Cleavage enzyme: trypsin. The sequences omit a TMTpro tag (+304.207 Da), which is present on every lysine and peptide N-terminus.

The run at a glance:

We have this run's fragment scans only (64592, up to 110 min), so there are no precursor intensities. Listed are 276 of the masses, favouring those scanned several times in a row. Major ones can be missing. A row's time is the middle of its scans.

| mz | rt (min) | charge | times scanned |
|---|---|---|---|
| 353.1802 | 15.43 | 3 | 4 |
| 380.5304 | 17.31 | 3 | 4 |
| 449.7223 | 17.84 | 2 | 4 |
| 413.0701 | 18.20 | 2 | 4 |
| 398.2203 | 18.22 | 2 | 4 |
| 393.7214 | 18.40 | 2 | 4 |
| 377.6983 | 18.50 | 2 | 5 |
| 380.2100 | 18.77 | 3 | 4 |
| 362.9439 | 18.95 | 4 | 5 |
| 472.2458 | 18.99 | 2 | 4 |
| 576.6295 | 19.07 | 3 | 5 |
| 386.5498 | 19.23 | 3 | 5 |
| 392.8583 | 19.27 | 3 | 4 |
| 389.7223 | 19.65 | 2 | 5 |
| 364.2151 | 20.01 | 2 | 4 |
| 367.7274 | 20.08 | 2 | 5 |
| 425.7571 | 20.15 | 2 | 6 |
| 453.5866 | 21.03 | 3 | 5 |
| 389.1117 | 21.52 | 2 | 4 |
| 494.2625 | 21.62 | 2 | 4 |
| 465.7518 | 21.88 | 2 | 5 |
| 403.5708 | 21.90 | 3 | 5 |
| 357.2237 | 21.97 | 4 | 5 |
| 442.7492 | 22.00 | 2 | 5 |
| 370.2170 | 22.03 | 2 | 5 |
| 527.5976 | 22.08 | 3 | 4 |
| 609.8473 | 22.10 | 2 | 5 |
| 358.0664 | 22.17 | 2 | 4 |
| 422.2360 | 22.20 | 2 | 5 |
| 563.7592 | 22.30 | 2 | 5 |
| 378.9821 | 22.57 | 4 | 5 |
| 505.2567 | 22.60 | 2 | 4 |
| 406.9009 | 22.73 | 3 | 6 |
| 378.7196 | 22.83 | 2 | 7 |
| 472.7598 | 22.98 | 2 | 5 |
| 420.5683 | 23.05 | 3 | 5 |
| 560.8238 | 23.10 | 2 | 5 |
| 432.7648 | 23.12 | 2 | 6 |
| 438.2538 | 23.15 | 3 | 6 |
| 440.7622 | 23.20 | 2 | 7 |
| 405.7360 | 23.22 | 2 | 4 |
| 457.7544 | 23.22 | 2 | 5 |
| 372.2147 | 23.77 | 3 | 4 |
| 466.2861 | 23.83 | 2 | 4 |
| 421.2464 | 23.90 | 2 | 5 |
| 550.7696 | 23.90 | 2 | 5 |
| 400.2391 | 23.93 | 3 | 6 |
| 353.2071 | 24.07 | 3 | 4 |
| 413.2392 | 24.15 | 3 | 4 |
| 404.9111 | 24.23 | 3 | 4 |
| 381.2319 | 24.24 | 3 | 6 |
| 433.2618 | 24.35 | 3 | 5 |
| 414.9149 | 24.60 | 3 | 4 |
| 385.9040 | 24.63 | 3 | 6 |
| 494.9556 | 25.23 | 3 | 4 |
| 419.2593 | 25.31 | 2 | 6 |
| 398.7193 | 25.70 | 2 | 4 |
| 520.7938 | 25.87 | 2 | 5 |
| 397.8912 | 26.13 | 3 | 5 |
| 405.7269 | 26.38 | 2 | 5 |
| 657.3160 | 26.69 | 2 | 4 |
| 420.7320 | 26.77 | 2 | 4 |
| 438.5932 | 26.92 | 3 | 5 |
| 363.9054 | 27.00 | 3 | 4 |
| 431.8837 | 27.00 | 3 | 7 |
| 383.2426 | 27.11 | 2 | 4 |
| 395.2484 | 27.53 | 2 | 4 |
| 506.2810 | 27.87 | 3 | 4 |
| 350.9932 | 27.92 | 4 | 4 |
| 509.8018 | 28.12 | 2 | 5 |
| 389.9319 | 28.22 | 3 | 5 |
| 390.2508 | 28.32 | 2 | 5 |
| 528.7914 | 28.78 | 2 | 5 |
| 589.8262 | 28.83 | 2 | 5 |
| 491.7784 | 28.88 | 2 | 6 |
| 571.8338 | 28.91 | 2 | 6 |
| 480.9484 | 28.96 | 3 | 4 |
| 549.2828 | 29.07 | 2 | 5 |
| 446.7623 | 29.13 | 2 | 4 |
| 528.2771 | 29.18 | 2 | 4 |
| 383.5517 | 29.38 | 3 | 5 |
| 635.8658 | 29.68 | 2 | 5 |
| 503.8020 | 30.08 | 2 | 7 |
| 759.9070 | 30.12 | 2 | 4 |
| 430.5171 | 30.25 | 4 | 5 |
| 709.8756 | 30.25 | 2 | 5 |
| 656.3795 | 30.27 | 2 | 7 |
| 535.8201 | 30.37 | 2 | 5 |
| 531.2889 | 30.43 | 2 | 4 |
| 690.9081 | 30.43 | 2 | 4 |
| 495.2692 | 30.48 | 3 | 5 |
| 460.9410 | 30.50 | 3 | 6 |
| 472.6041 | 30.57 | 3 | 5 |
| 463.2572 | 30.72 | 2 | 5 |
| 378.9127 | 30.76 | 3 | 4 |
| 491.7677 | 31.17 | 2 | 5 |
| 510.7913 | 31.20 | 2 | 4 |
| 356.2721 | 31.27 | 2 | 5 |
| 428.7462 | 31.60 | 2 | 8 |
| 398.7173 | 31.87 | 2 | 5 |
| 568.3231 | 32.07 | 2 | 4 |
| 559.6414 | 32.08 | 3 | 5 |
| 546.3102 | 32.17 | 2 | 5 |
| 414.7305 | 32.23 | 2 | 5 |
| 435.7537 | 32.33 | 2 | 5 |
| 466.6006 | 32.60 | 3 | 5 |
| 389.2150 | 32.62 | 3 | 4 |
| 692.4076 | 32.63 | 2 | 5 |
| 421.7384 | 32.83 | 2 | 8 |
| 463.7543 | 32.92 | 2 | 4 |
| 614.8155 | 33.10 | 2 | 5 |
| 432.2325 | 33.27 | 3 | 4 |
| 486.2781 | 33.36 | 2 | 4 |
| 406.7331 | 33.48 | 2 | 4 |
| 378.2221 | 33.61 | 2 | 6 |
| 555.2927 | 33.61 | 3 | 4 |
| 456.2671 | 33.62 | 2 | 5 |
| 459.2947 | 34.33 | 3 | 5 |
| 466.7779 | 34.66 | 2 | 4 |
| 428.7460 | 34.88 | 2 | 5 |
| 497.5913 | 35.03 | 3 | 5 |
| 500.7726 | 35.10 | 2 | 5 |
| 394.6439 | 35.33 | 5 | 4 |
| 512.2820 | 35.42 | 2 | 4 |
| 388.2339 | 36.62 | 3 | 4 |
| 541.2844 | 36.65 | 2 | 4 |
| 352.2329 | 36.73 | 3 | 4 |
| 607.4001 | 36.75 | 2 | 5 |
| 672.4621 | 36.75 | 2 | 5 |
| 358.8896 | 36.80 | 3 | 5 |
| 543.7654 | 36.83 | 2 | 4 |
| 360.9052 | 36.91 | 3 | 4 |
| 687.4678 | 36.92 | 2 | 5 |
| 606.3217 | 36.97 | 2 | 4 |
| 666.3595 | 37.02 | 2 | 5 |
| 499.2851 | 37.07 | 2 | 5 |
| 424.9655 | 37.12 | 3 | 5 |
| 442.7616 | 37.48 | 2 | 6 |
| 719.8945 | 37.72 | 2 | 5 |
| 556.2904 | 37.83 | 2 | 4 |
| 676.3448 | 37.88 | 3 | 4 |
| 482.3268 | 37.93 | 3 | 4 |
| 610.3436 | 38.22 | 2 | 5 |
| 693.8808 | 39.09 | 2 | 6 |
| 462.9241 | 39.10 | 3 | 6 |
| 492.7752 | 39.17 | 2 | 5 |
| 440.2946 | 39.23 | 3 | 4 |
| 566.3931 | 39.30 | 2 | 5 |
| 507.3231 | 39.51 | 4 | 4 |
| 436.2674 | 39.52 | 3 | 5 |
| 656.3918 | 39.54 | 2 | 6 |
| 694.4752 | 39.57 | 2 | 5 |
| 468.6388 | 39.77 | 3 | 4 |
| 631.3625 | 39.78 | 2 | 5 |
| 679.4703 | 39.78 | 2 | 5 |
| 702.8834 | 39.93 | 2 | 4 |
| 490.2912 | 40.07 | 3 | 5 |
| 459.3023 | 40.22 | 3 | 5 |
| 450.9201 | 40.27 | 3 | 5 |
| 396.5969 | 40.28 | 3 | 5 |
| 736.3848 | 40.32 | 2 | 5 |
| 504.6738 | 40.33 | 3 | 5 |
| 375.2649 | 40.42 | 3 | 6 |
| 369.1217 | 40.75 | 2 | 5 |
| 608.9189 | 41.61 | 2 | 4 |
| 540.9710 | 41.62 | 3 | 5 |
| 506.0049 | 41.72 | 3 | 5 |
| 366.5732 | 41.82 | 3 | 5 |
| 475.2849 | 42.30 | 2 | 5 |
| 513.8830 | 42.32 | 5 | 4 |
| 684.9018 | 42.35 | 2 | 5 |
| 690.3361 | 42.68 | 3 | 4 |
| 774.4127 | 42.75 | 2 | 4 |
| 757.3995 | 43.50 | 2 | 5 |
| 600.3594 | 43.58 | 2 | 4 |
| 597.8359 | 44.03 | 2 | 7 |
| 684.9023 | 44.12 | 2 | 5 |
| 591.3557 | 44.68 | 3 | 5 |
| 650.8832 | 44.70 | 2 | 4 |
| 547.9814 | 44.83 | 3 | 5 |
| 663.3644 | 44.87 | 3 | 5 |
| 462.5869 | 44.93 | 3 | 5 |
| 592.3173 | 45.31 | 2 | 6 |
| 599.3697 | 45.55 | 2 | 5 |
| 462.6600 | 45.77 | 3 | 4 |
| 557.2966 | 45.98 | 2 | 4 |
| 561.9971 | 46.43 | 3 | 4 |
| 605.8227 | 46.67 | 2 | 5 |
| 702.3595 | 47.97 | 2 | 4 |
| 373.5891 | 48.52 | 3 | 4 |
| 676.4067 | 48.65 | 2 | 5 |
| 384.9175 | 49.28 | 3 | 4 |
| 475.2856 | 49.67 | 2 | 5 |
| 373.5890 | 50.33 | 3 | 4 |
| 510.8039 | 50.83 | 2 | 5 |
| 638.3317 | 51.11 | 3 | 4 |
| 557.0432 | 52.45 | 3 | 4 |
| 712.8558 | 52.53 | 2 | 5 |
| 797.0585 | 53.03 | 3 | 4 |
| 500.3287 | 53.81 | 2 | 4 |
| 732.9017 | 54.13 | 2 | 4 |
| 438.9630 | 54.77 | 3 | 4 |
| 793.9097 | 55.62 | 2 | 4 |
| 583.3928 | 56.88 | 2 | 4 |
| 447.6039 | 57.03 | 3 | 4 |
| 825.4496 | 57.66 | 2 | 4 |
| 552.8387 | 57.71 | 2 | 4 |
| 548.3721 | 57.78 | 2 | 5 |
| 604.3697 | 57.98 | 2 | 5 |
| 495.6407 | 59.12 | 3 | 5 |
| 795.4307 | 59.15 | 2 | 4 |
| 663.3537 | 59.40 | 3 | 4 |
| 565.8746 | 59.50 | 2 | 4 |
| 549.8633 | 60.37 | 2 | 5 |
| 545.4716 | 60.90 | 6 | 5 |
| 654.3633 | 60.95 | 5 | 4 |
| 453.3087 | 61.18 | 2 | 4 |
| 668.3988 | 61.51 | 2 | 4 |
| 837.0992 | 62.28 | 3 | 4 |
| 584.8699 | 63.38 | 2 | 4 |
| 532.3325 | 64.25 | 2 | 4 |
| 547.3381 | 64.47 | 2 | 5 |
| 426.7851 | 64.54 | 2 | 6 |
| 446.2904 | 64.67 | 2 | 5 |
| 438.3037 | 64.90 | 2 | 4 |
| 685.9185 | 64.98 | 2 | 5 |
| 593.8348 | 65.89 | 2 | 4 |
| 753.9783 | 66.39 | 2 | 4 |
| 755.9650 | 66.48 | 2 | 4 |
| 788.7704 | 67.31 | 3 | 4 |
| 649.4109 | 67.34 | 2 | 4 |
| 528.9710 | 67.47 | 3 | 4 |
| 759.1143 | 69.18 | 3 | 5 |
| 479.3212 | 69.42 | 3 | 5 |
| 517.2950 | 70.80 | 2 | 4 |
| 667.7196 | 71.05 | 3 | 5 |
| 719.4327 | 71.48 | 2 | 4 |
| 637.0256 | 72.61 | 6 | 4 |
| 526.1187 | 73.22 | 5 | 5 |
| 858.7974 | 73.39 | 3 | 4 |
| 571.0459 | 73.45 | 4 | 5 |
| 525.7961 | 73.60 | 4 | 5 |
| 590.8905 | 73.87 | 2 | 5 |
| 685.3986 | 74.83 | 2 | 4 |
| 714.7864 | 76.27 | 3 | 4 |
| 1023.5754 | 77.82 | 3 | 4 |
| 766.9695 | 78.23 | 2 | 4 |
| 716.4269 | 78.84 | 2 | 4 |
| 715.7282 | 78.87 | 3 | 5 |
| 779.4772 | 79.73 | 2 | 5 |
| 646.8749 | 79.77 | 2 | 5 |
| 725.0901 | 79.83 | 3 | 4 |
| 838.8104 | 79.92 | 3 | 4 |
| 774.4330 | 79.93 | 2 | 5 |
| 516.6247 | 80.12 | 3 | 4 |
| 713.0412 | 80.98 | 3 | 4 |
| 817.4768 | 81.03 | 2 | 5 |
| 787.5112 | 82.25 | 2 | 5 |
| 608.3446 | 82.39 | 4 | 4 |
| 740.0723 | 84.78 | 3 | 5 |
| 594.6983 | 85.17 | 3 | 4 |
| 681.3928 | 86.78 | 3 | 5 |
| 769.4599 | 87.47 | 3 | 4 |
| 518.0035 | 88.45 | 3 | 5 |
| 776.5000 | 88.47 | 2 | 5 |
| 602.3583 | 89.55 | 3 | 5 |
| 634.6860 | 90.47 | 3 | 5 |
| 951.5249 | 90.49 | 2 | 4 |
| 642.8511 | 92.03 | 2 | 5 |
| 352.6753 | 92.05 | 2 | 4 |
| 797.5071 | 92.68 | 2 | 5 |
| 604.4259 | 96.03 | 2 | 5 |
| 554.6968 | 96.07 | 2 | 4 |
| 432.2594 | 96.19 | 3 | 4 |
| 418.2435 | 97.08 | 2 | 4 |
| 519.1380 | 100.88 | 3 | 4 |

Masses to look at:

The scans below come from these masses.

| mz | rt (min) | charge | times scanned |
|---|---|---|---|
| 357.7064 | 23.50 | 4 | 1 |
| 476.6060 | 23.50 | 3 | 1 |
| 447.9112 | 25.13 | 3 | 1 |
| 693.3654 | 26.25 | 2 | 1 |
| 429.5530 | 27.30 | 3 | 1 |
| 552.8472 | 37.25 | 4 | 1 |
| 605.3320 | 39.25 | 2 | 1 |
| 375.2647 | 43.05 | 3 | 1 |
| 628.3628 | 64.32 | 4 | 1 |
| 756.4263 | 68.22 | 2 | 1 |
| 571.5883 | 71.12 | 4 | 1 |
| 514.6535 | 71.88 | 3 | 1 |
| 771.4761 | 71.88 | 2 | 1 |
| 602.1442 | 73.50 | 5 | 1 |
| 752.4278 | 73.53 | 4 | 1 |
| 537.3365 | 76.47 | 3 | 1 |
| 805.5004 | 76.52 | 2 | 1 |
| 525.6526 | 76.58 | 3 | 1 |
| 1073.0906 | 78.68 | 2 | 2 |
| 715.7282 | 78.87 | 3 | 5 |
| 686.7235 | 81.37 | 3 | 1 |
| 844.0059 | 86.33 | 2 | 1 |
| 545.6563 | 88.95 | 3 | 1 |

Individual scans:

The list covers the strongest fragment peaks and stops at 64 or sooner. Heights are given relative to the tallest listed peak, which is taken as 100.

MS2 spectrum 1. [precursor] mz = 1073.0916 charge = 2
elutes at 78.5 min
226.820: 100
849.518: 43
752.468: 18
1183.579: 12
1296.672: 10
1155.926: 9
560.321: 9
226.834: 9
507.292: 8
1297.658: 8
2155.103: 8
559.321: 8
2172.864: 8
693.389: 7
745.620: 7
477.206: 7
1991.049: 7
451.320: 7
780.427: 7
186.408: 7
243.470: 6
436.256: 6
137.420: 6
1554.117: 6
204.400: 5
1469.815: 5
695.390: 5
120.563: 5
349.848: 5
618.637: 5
What each peak is: [(451.320, "y1"), (752.468, "y4"), (849.518, "y5"), (436.256, "b1"), (507.292, "b2"), (693.389, "b4"), (780.427, "b5"), (1183.579, "b9"), (1296.672, "b10")]
Peptide: MASVSSGMQLPPGFK (almost certain, 99%)

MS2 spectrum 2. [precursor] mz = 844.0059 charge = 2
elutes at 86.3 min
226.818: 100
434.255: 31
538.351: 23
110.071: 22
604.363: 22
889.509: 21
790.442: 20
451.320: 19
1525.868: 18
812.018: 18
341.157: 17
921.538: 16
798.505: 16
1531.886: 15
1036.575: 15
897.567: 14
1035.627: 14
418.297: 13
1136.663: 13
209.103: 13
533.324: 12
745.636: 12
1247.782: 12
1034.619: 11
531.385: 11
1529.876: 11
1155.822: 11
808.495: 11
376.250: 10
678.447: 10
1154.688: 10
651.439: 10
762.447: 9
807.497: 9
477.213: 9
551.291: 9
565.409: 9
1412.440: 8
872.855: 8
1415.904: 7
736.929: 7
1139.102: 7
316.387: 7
What each peak is: [(451.320, "y1"), (538.351, "y2"), (651.439, "y3"), (798.505, "y4"), (897.567, "y5"), (1154.688, "y7"), (434.255, "b1"), (533.324, "b2"), (604.363, "b3"), (790.442, "b4"), (889.509, "b5"), (1036.575, "b6"), (762.447, "a4")]
Peptide: EVAWVFISK (almost certain, 99%)

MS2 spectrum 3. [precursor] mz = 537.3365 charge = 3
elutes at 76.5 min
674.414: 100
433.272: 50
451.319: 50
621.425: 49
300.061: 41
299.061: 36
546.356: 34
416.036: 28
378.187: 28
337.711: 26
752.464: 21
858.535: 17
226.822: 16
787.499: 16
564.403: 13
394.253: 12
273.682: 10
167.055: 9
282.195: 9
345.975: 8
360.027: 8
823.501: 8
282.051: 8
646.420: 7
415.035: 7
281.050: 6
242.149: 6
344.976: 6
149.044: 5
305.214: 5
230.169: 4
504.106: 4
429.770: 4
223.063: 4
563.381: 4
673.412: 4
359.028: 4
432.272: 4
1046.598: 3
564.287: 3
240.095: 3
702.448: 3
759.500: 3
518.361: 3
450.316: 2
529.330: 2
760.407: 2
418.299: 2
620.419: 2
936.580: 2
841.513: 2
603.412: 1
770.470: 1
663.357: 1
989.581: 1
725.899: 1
What each peak is: [(451.319, "y1"), (564.403, "y2"), (621.425, "y3"), (752.464, "y4"), (823.501, "y5"), (936.580, "y6"), (433.272, "b1"), (546.356, "b2"), (674.414, "b3"), (787.499, "b4"), (858.535, "b5"), (989.581, "b6"), (1046.598, "b7"), (603.412, "y3-H2O"), (529.330, "b2-NH3"), (770.470, "b4-NH3"), (841.513, "b5-NH3"), (518.361, "a2"), (646.420, "a3"), (759.500, "a4"), (242.149, "int(LQ)"), (305.214, "cleaved tag")]
Peptide: QLQIAMGLK (almost certain, 99%)

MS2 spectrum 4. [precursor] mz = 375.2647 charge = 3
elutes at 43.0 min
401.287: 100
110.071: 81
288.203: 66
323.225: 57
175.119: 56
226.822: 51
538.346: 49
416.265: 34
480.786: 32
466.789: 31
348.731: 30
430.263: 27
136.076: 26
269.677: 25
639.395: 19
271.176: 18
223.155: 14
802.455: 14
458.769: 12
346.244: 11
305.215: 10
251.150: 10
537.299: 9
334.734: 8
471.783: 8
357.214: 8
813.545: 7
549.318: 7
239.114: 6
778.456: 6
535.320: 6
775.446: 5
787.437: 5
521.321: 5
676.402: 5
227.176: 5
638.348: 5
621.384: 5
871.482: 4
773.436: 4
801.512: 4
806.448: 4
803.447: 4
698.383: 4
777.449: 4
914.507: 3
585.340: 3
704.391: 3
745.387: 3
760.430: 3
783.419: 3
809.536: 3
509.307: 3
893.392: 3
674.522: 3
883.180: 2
What each peak is: none made
Peptide: none found

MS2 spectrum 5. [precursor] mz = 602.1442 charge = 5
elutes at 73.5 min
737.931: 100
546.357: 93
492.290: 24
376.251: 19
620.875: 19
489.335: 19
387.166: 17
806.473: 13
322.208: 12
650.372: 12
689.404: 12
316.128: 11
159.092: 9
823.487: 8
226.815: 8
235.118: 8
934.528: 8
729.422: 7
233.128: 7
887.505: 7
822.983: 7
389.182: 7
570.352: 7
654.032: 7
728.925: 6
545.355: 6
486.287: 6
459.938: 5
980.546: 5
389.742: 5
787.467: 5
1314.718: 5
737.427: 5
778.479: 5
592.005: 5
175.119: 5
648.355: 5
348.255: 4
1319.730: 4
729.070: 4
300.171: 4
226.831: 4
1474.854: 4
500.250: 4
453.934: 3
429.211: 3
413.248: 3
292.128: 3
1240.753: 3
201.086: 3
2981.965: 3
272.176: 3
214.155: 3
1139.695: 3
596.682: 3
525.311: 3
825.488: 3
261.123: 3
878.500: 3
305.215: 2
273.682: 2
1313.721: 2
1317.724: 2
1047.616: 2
What each peak is: [(175.119, "y1"), (650.372, "y5"), (1139.695, "y7"), (570.352, "y7++"), (1240.753, "y8"), (620.875, "y8++"), (689.404, "y9++"), (459.938, "y9+++"), (1474.854, "y10"), (737.931, "y10++"), (492.290, "y10+++"), (787.467, "y11++"), (525.311, "y11+++"), (822.983, "y12++"), (887.505, "y13++"), (592.005, "y13+++"), (980.546, "y14++"), (654.032, "y14+++"), (376.251, "b1"), (489.335, "b2"), (546.357, "b3"), (806.473, "b5"), (934.528, "b6"), (1047.616, "b7"), (728.925, "y10-H2O++"), (729.422, "y10-NH3++"), (878.500, "y13-H2O++"), (348.255, "a1"), (778.479, "a5"), (201.086, "int(EA)"), (233.128, "int(PY-CO)"), (235.118, "int(PH)"), (261.123, "int(PY)"), (272.176, "int(LW-CO)"), (292.128, "int(YQ)"), (300.171, "int(LW)"), (316.128, "int(WE)"), (387.166, "int(WEA)"), (389.182, "int(PYQ)"), (429.211, "int(LWE)"), (500.250, "int(LWEA)"), (825.488, "int(PHTGK)"), (159.092, "immonium W"), (305.215, "cleaved tag"), (823.487, "y12++ 13C")]
Peptide: ALGPYQLWEAVPHTGKPHQIR (almost certain, 99%)

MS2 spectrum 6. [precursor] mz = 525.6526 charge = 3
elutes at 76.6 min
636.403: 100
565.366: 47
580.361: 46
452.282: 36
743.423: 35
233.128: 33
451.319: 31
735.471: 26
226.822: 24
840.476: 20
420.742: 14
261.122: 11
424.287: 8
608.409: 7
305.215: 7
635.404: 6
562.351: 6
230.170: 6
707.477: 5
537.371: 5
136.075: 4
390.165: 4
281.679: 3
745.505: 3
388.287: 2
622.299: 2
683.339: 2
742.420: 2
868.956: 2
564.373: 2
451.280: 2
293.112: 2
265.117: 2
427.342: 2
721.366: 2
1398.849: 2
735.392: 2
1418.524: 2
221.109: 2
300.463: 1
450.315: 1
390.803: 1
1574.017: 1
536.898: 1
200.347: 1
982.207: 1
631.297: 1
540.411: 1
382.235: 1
What each peak is: [(451.319, "y1"), (580.361, "y2"), (743.423, "y3"), (840.476, "y4"), (420.742, "y4++"), (452.282, "b1"), (565.366, "b2"), (636.403, "b3"), (735.471, "b4"), (562.351, "y2-H2O"), (281.679, "y2-H2O++"), (424.287, "a1"), (537.371, "a2"), (608.409, "a3"), (707.477, "a4"), (233.128, "int(PY-CO)"), (261.122, "int(PY)"), (265.117, "int(YE-CO)"), (293.112, "int(YE)"), (390.165, "int(PYE)"), (136.075, "immonium Y"), (305.215, "cleaved tag")]
Peptide: FIAVPYEK (almost certain, 99%)

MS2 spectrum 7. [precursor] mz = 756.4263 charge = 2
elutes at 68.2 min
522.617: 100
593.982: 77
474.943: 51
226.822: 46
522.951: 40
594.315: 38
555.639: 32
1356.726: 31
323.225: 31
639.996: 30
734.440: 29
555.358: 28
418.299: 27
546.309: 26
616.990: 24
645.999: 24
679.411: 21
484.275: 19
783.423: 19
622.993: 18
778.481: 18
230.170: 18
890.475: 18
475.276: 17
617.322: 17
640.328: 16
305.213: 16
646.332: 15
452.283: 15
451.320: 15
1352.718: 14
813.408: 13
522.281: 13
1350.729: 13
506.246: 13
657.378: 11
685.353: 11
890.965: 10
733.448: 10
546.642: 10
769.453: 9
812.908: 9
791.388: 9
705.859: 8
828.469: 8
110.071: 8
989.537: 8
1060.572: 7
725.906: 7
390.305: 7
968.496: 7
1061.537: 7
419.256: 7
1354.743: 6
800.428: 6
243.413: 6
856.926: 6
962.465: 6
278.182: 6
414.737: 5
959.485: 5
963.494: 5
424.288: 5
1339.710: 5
What each peak is: [(451.320, "y1"), (769.453, "y4"), (989.537, "y6"), (1060.572, "y7"), (452.283, "b1"), (800.428, "b5"), (1061.537, "b7"), (522.281, "y7-NH3++"), (424.288, "a1"), (305.213, "cleaved tag")]
Peptide: FAGYGFNK (highly likely, 90%)

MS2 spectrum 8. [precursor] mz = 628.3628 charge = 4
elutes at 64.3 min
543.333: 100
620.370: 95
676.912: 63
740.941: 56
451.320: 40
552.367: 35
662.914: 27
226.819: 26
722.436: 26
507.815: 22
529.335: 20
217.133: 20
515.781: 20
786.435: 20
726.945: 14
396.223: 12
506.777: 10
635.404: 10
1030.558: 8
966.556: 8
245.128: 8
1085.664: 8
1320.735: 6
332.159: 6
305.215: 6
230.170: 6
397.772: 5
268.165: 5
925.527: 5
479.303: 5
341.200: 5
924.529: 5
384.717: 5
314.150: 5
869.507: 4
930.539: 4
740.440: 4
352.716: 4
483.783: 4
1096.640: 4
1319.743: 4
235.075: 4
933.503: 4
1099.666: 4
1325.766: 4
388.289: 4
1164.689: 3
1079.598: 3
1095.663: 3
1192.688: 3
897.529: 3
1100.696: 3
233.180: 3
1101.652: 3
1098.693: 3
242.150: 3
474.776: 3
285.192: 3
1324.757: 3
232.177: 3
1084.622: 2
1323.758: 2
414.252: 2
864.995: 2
What each peak is: [(451.320, "y1"), (552.367, "y2"), (786.435, "y4"), (933.503, "y5"), (1030.558, "y6"), (515.781, "y6++"), (397.772, "b2++"), (479.303, "b3++"), (507.815, "b4++"), (1085.664, "b5"), (543.333, "b5++"), (620.370, "b7++"), (676.912, "b8++"), (740.941, "b9++"), (635.404, "y3-CH4SO"), (341.200, "y3-H2O++"), (722.436, "y4-CH4SO"), (384.717, "y4-H2O++"), (869.507, "y5-CH4SO"), (966.556, "y6-CH4SO"), (483.783, "y6-CH4SO++"), (506.777, "y6-H2O++"), (217.133, "int(PF-CO)"), (235.075, "int(SM(+15.99))"), (242.150, "int(LQ)"), (245.128, "int(PF)"), (268.165, "int(PGL)"), (314.150, "int(PFS-H2O)"), (332.159, "int(PFS)"), (396.223, "int(PGLQ)"), (305.215, "cleaved tag")]
Peptide: GKYGAPGLQPFSM(+15.99)TK (almost certain, 99%)

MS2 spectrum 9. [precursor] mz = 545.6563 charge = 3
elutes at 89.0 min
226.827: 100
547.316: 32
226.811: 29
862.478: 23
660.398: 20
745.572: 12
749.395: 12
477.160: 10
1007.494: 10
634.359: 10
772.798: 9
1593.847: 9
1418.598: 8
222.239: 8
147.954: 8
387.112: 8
What each peak is: [(749.395, "y6"), (862.478, "y7"), (547.316, "b2"), (660.398, "b3")]
Peptide: NQLILDIFAQR (almost certain, 99%)

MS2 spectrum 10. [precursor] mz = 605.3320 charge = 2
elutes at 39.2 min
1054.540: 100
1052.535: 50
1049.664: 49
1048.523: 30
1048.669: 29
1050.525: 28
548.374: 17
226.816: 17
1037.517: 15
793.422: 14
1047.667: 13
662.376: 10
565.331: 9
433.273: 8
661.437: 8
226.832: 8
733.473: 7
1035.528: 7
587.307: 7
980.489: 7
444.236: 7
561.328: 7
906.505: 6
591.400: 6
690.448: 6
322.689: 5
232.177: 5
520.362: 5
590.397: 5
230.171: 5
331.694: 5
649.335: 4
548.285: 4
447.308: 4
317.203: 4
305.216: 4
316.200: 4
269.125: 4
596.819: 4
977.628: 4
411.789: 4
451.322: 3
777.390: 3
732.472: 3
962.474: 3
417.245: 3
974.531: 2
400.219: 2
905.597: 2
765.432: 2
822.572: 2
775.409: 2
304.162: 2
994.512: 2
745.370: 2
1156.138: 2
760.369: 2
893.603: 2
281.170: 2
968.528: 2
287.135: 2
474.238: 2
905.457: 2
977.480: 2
What each peak is: [(304.162, "y2"), (417.245, "y3"), (548.285, "y4"), (649.335, "y5"), (777.390, "y6"), (433.273, "b1"), (561.328, "b2"), (662.376, "b3"), (793.422, "b4"), (906.505, "b5"), (1035.528, "b6"), (287.135, "y2-NH3"), (400.219, "y3-NH3"), (760.369, "y6-NH3"), (775.409, "b4-H2O"), (596.819, "precursor-NH3++"), (305.216, "cleaved tag")]
Peptide: QQTMLER (highly likely, 90%)

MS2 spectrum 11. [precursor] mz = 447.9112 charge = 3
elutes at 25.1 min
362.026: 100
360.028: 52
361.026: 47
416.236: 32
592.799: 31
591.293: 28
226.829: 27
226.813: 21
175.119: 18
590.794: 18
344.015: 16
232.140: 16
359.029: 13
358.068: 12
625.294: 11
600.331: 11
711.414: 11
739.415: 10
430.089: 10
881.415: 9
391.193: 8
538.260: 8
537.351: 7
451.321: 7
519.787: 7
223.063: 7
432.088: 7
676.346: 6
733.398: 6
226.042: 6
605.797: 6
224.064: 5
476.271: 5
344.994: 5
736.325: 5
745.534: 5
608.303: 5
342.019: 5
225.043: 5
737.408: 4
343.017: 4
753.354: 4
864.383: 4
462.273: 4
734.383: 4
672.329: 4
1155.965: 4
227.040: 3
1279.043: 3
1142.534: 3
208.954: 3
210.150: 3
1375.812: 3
What each peak is: [(175.119, "y1"), (391.193, "y3"), (538.260, "y4"), (625.294, "y5"), (753.354, "y6"), (881.415, "y7"), (476.271, "b5++"), (519.787, "b6++"), (736.325, "y6-NH3"), (864.383, "y7-NH3")]
Peptide: RQQSFSER (highly likely, 90%)

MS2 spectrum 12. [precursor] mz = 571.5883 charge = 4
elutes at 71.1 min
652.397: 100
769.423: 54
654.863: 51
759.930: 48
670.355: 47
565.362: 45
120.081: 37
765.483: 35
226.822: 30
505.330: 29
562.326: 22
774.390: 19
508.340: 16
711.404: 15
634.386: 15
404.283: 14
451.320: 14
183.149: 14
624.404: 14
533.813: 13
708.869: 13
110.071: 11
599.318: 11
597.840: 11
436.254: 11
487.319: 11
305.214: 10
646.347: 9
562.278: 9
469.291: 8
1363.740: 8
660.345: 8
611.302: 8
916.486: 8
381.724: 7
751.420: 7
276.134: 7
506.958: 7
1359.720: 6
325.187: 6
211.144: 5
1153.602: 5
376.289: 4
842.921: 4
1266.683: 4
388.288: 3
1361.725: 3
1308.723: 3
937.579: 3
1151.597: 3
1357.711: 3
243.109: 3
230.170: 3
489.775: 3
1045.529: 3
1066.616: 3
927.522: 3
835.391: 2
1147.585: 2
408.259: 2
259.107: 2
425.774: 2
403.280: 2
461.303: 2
What each peak is: [(425.774, "y5++"), (937.579, "y6"), (469.291, "y6++"), (1066.616, "y7"), (533.813, "y7++"), (597.840, "y8++"), (1308.723, "y9"), (654.863, "y9++"), (711.404, "y10++"), (759.930, "y11++"), (506.958, "y11+++"), (404.283, "b1"), (505.330, "b2"), (652.397, "b3"), (765.483, "b4"), (646.347, "y9-NH3++"), (751.420, "y11-NH3++"), (487.319, "b2-H2O"), (634.386, "b3-H2O"), (376.289, "a1"), (624.404, "a3"), (183.149, "int(LP-CO)"), (211.144, "int(LP)"), (243.109, "int(NQ)"), (325.187, "int(PIN)"), (120.081, "immonium F"), (305.214, "cleaved tag")]
Peptide: VTFLPINQESAATKR (almost certain, 99%)

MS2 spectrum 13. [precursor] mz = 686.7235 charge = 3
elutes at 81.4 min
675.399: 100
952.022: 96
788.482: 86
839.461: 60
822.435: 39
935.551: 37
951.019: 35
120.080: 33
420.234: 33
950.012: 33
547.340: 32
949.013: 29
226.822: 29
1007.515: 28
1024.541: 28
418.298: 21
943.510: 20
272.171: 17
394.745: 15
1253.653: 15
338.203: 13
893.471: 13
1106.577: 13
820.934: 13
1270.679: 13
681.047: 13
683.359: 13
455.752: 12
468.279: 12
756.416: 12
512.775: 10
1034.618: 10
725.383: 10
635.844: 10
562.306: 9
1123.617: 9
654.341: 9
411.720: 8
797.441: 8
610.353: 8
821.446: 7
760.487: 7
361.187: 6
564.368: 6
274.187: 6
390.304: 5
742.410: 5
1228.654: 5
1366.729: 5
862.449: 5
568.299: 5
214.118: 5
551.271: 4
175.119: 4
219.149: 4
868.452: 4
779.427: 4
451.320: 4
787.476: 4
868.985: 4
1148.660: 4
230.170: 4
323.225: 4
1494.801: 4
What each peak is: [(175.119, "y1"), (272.171, "y2"), (742.410, "y6"), (839.461, "y7"), (420.234, "y7++"), (455.752, "y8++"), (1024.541, "y9"), (512.775, "y9++"), (1123.617, "y10"), (562.306, "y10++"), (1270.679, "y11"), (635.844, "y11++"), (756.416, "y13++"), (820.934, "y14++"), (418.298, "b1"), (547.340, "b2"), (675.399, "b3"), (788.482, "b4"), (935.551, "b5"), (1034.618, "b6"), (1148.660, "b7"), (654.341, "y5-NH3"), (725.383, "y6-NH3"), (822.435, "y7-NH3"), (411.720, "y7-NH3++"), (893.471, "y8-NH3"), (1007.515, "y9-NH3"), (1106.577, "y10-NH3"), (1253.653, "y11-NH3"), (1366.729, "y12-NH3"), (1494.801, "y13-NH3"), (390.304, "a1"), (760.487, "a4"), (681.047, "precursor-NH3+++"), (214.118, "int(VN)"), (361.187, "int(FVN)"), (568.299, "int(PAGWR)"), (120.080, "immonium F")]
Peptide: IEQIFVNAPAGWRPR (almost certain, 99%)

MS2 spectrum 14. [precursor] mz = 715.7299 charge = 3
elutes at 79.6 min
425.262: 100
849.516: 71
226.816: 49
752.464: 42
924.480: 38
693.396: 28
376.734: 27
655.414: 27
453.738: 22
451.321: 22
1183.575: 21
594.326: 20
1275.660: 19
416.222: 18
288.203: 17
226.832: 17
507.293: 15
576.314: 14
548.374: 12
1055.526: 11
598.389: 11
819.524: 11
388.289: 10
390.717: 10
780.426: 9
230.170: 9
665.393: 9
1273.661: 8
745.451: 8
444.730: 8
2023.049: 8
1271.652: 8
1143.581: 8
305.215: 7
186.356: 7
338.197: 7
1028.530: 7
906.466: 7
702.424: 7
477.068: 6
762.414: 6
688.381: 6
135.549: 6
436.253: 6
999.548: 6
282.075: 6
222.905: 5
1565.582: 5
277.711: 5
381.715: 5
The same neutral mass as scan 1, in a different charge state. Recurring here: scan 1's b1, b2, b4, b5, b9, y1, y4 and y5.
What each peak is: [(451.321, "y1"), (598.389, "y2"), (655.414, "y3"), (752.464, "y4"), (376.734, "y4++"), (849.516, "y5"), (425.262, "y5++"), (436.253, "b1"), (507.293, "b2"), (594.326, "b3"), (693.396, "b4"), (780.426, "b5"), (924.480, "b7"), (1055.526, "b8"), (1183.575, "b9"), (576.314, "b3-H2O"), (762.414, "b5-H2O"), (906.466, "b7-H2O"), (305.215, "cleaved tag")]
Peptide: MASVSSGMQLPPGFK (almost certain, 99%)

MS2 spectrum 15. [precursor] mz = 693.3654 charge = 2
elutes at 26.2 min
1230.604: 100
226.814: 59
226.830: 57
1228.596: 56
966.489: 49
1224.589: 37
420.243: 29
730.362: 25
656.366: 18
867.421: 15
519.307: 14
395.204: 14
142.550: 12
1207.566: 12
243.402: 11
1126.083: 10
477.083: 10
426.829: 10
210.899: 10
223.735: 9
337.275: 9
What each peak is: [(395.204, "y3"), (730.362, "y6"), (867.421, "y7"), (966.489, "y8"), (420.243, "b1"), (519.307, "b2"), (656.366, "b3")]
Peptide: DVHPTHYGR (almost certain, 99%)

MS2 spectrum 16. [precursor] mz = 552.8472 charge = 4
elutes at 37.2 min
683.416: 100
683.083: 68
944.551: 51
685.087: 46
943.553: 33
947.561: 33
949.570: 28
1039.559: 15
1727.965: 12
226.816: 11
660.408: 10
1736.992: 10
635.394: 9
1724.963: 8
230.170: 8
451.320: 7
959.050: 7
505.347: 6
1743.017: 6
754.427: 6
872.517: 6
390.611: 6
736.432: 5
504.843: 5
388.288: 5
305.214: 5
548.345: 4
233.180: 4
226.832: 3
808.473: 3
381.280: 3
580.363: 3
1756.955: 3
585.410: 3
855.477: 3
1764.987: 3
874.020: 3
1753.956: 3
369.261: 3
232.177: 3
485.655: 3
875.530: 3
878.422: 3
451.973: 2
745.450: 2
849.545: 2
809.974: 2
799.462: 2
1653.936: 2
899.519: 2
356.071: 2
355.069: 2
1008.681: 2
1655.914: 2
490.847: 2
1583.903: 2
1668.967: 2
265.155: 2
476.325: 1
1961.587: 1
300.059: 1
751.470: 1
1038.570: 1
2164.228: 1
What each peak is: [(451.320, "y1"), (580.363, "y2"), (754.427, "y4"), (855.477, "y5"), (1039.559, "y7"), (736.432, "y8++"), (369.261, "b1++"), (585.410, "b2++"), (390.611, "b2+++"), (451.973, "b4+++"), (485.655, "b5+++"), (548.345, "precursor-H2O++++"), (305.214, "cleaved tag")]
Peptide: KKPSTSSEK (highly likely, 90%)

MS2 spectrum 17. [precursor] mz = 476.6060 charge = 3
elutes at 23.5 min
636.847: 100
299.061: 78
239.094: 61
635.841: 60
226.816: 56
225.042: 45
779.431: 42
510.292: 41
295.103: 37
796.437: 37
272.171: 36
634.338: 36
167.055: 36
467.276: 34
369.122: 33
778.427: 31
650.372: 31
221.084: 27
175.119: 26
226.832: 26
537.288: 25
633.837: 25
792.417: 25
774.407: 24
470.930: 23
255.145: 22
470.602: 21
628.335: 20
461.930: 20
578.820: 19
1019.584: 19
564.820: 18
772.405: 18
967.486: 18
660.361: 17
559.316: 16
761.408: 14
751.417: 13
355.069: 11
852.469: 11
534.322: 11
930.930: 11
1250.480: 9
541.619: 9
What each peak is: [(175.119, "y1"), (272.171, "y2"), (537.288, "y4"), (650.372, "y5"), (751.417, "y6"), (852.469, "y7"), (967.486, "y8"), (778.427, "b4"), (1019.584, "b6"), (510.292, "b6++"), (578.820, "b7++"), (255.145, "y2-NH3"), (559.316, "b2-NH3"), (660.361, "b3-NH3"), (761.408, "b4-NH3"), (470.602, "precursor-H2O+++"), (470.930, "precursor-NH3+++")]
Peptide: RDTTLQHPR (almost certain, 99%)

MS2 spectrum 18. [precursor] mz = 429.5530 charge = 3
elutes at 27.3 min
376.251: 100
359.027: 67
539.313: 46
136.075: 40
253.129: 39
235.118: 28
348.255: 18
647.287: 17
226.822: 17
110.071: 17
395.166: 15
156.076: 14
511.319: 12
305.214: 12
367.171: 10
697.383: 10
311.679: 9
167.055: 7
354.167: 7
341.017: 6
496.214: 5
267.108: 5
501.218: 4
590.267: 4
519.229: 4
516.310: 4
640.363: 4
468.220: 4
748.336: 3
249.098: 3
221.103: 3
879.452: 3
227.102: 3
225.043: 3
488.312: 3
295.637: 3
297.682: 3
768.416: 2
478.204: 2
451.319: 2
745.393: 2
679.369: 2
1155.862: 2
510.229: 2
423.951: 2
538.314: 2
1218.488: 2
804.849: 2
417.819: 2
What each peak is: [(156.076, "y1"), (253.129, "y2"), (519.229, "y4"), (590.267, "y5"), (295.637, "y5++"), (647.287, "y6"), (748.336, "y7"), (376.251, "b1"), (539.313, "b2"), (640.363, "b3"), (697.383, "b4"), (768.416, "b5"), (235.118, "y2-H2O"), (501.218, "y4-H2O"), (679.369, "b4-H2O"), (879.452, "b6-H2O"), (348.255, "a1"), (511.319, "a2"), (249.098, "int(EH-H2O)"), (267.108, "int(EH)"), (395.166, "int(GAEH)"), (110.071, "immonium H"), (136.075, "immonium Y"), (305.214, "cleaved tag")]
Peptide: AYTGAEHPH (almost certain, 99%)

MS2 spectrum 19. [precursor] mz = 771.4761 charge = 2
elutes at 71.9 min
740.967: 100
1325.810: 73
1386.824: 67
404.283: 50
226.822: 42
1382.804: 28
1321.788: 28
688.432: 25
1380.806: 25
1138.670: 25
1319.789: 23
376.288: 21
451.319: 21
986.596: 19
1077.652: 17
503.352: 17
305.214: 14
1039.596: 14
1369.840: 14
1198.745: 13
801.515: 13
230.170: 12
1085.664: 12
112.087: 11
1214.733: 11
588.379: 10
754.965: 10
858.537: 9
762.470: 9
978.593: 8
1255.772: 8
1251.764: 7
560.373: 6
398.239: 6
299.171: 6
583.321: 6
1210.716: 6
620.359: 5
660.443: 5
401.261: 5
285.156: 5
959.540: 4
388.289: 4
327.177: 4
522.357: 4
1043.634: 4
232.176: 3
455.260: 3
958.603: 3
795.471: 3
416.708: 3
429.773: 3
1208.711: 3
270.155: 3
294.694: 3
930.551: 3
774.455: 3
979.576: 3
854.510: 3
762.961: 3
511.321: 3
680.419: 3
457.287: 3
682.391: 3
What each peak is: none made
Peptide: no reliable match

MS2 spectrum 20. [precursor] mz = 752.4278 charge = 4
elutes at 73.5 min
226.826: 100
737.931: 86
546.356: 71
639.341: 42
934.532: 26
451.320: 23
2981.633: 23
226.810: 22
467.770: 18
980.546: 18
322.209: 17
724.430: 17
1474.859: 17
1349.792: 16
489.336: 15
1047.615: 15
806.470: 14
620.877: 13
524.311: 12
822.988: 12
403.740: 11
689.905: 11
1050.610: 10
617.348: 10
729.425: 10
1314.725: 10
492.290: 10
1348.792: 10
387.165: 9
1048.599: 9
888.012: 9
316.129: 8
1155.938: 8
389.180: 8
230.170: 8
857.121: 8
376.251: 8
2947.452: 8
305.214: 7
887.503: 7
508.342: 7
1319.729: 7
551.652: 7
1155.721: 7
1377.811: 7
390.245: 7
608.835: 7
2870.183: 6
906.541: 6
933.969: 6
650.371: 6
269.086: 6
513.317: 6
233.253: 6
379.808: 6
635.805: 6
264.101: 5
The same neutral mass as scan 5, at another charge and at about the same time. Shared peaks include scan 5's y5, y8++, y10, y10++, y10+++, y12++, y13++ and y14++.
What each peak is: [(650.371, "y5"), (620.877, "y8++"), (1377.811, "y9"), (1474.859, "y10"), (737.931, "y10++"), (492.290, "y10+++"), (822.988, "y12++"), (887.503, "y13++"), (980.546, "y14++"), (376.251, "b1"), (489.336, "b2"), (546.356, "b3"), (806.470, "b5"), (934.532, "b6"), (1047.615, "b7"), (729.425, "y10-NH3++"), (906.541, "a6"), (387.165, "int(WEA)"), (389.180, "int(PYQ)"), (305.214, "cleaved tag"), (888.012, "y13++ 13C")]
Peptide: ALGPYQLWEAVPHTGKPHQIR (almost certain, 99%)

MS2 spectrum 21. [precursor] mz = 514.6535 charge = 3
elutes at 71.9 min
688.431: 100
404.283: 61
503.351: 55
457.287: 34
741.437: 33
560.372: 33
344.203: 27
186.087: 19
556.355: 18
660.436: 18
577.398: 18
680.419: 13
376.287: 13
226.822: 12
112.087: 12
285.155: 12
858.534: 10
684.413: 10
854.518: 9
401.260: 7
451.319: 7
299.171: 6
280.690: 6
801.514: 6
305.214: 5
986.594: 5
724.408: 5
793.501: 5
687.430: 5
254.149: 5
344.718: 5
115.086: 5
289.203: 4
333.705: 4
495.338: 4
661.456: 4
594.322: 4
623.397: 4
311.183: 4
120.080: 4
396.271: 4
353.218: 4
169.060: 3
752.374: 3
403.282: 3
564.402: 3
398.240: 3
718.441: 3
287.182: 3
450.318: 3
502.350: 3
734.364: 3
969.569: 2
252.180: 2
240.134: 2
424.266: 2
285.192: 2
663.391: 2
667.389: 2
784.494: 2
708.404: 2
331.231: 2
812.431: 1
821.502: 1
What each peak is: none made
Peptide: unknown

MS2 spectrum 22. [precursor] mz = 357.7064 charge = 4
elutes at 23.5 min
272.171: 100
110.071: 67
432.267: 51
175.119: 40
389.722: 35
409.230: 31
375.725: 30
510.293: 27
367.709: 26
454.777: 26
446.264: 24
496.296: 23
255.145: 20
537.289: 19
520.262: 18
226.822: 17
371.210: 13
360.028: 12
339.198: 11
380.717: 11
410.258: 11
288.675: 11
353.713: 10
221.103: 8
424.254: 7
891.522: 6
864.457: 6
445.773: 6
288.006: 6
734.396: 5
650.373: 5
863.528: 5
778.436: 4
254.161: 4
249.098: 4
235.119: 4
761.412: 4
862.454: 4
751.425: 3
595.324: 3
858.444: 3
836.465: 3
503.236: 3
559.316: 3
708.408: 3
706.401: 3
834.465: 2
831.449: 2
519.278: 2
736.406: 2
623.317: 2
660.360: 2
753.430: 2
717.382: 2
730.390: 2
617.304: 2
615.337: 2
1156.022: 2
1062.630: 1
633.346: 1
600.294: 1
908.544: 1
The same neutral mass as scan 17, at another charge and at about the same time. Shared peaks include scan 17's b4, b6++, y1, y2, y4, y5 and y6.
What each peak is: [(175.119, "y1"), (272.171, "y2"), (409.230, "y3"), (537.289, "y4"), (650.373, "y5"), (751.425, "y6"), (288.675, "b2++"), (339.198, "b3++"), (778.436, "b4"), (389.722, "b4++"), (891.522, "b5"), (446.264, "b5++"), (510.293, "b6++"), (254.161, "y2-H2O"), (255.145, "y2-NH3"), (519.278, "y4-H2O"), (520.262, "y4-NH3"), (633.346, "y5-NH3"), (734.396, "y6-NH3"), (559.316, "b2-NH3"), (660.360, "b3-NH3"), (761.412, "b4-NH3"), (380.717, "b4-H2O++"), (863.528, "a5"), (235.119, "int(HP)"), (110.071, "immonium H")]
Peptide: RDTTLQHPR (almost certain, 99%)

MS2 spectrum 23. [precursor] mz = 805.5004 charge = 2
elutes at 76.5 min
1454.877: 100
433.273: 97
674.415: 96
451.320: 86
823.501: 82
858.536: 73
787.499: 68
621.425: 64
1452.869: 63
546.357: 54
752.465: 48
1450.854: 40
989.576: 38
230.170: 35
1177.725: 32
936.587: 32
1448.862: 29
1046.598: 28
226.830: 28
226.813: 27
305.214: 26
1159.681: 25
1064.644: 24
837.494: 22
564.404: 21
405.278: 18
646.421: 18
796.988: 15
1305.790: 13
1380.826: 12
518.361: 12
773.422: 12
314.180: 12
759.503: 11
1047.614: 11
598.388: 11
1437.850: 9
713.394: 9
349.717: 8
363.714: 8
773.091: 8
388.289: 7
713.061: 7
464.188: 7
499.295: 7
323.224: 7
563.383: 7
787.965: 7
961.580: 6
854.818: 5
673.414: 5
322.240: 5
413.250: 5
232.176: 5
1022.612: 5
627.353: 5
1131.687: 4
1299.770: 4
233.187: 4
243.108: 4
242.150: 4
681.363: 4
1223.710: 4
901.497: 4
Same neutral mass as scan 3, in a different charge state and at about the same time. The peaks in common include that scan's b6, b7, y1, y2, y3, y4, y5 and y6.
What each peak is: [(451.320, "y1"), (564.404, "y2"), (621.425, "y3"), (752.465, "y4"), (823.501, "y5"), (936.587, "y6"), (1064.644, "y7"), (1177.725, "y8"), (433.273, "b1"), (546.357, "b2"), (674.415, "b3"), (787.499, "b4"), (858.536, "b5"), (989.576, "b6"), (1046.598, "b7"), (1159.681, "b8"), (1047.614, "y7-NH3"), (405.278, "a1"), (518.361, "a2"), (646.421, "a3"), (759.503, "a4"), (961.580, "a6"), (1131.687, "a8"), (796.988, "precursor-NH3++"), (242.150, "int(LQ)"), (305.214, "cleaved tag")]
Peptide: QLQIAMGLK (almost certain, 99%)

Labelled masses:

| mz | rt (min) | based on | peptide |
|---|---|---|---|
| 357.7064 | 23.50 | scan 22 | RDTTLQHPR |
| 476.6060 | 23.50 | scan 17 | RDTTLQHPR |
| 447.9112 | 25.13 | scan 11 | RQQSFSER |
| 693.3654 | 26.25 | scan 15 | DVHPTHYGR |
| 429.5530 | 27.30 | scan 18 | AYTGAEHPH |
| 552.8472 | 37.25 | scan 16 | KKPSTSSEK |
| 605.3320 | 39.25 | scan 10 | QQTMLER |
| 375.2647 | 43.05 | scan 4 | unassigned |
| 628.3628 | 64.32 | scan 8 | GKYGAPGLQPFSM(+15.99)TK |
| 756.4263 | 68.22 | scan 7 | FAGYGFNK |
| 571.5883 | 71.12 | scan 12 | VTFLPINQESAATKR |
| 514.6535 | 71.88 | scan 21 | unassigned |
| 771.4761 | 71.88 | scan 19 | unassigned |
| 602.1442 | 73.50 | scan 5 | ALGPYQLWEAVPHTGKPHQIR |
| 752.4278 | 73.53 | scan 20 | ALGPYQLWEAVPHTGKPHQIR |
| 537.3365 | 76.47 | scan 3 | QLQIAMGLK |
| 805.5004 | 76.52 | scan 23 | QLQIAMGLK |
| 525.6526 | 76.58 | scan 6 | FIAVPYEK |
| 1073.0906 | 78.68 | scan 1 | MASVSSGMQLPPGFK |
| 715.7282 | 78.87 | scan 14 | MASVSSGMQLPPGFK |
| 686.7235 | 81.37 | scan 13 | IEQIFVNAPAGWRPR |
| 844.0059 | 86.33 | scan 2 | EVAWVFISK |
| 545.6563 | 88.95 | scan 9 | NQLILDIFAQR |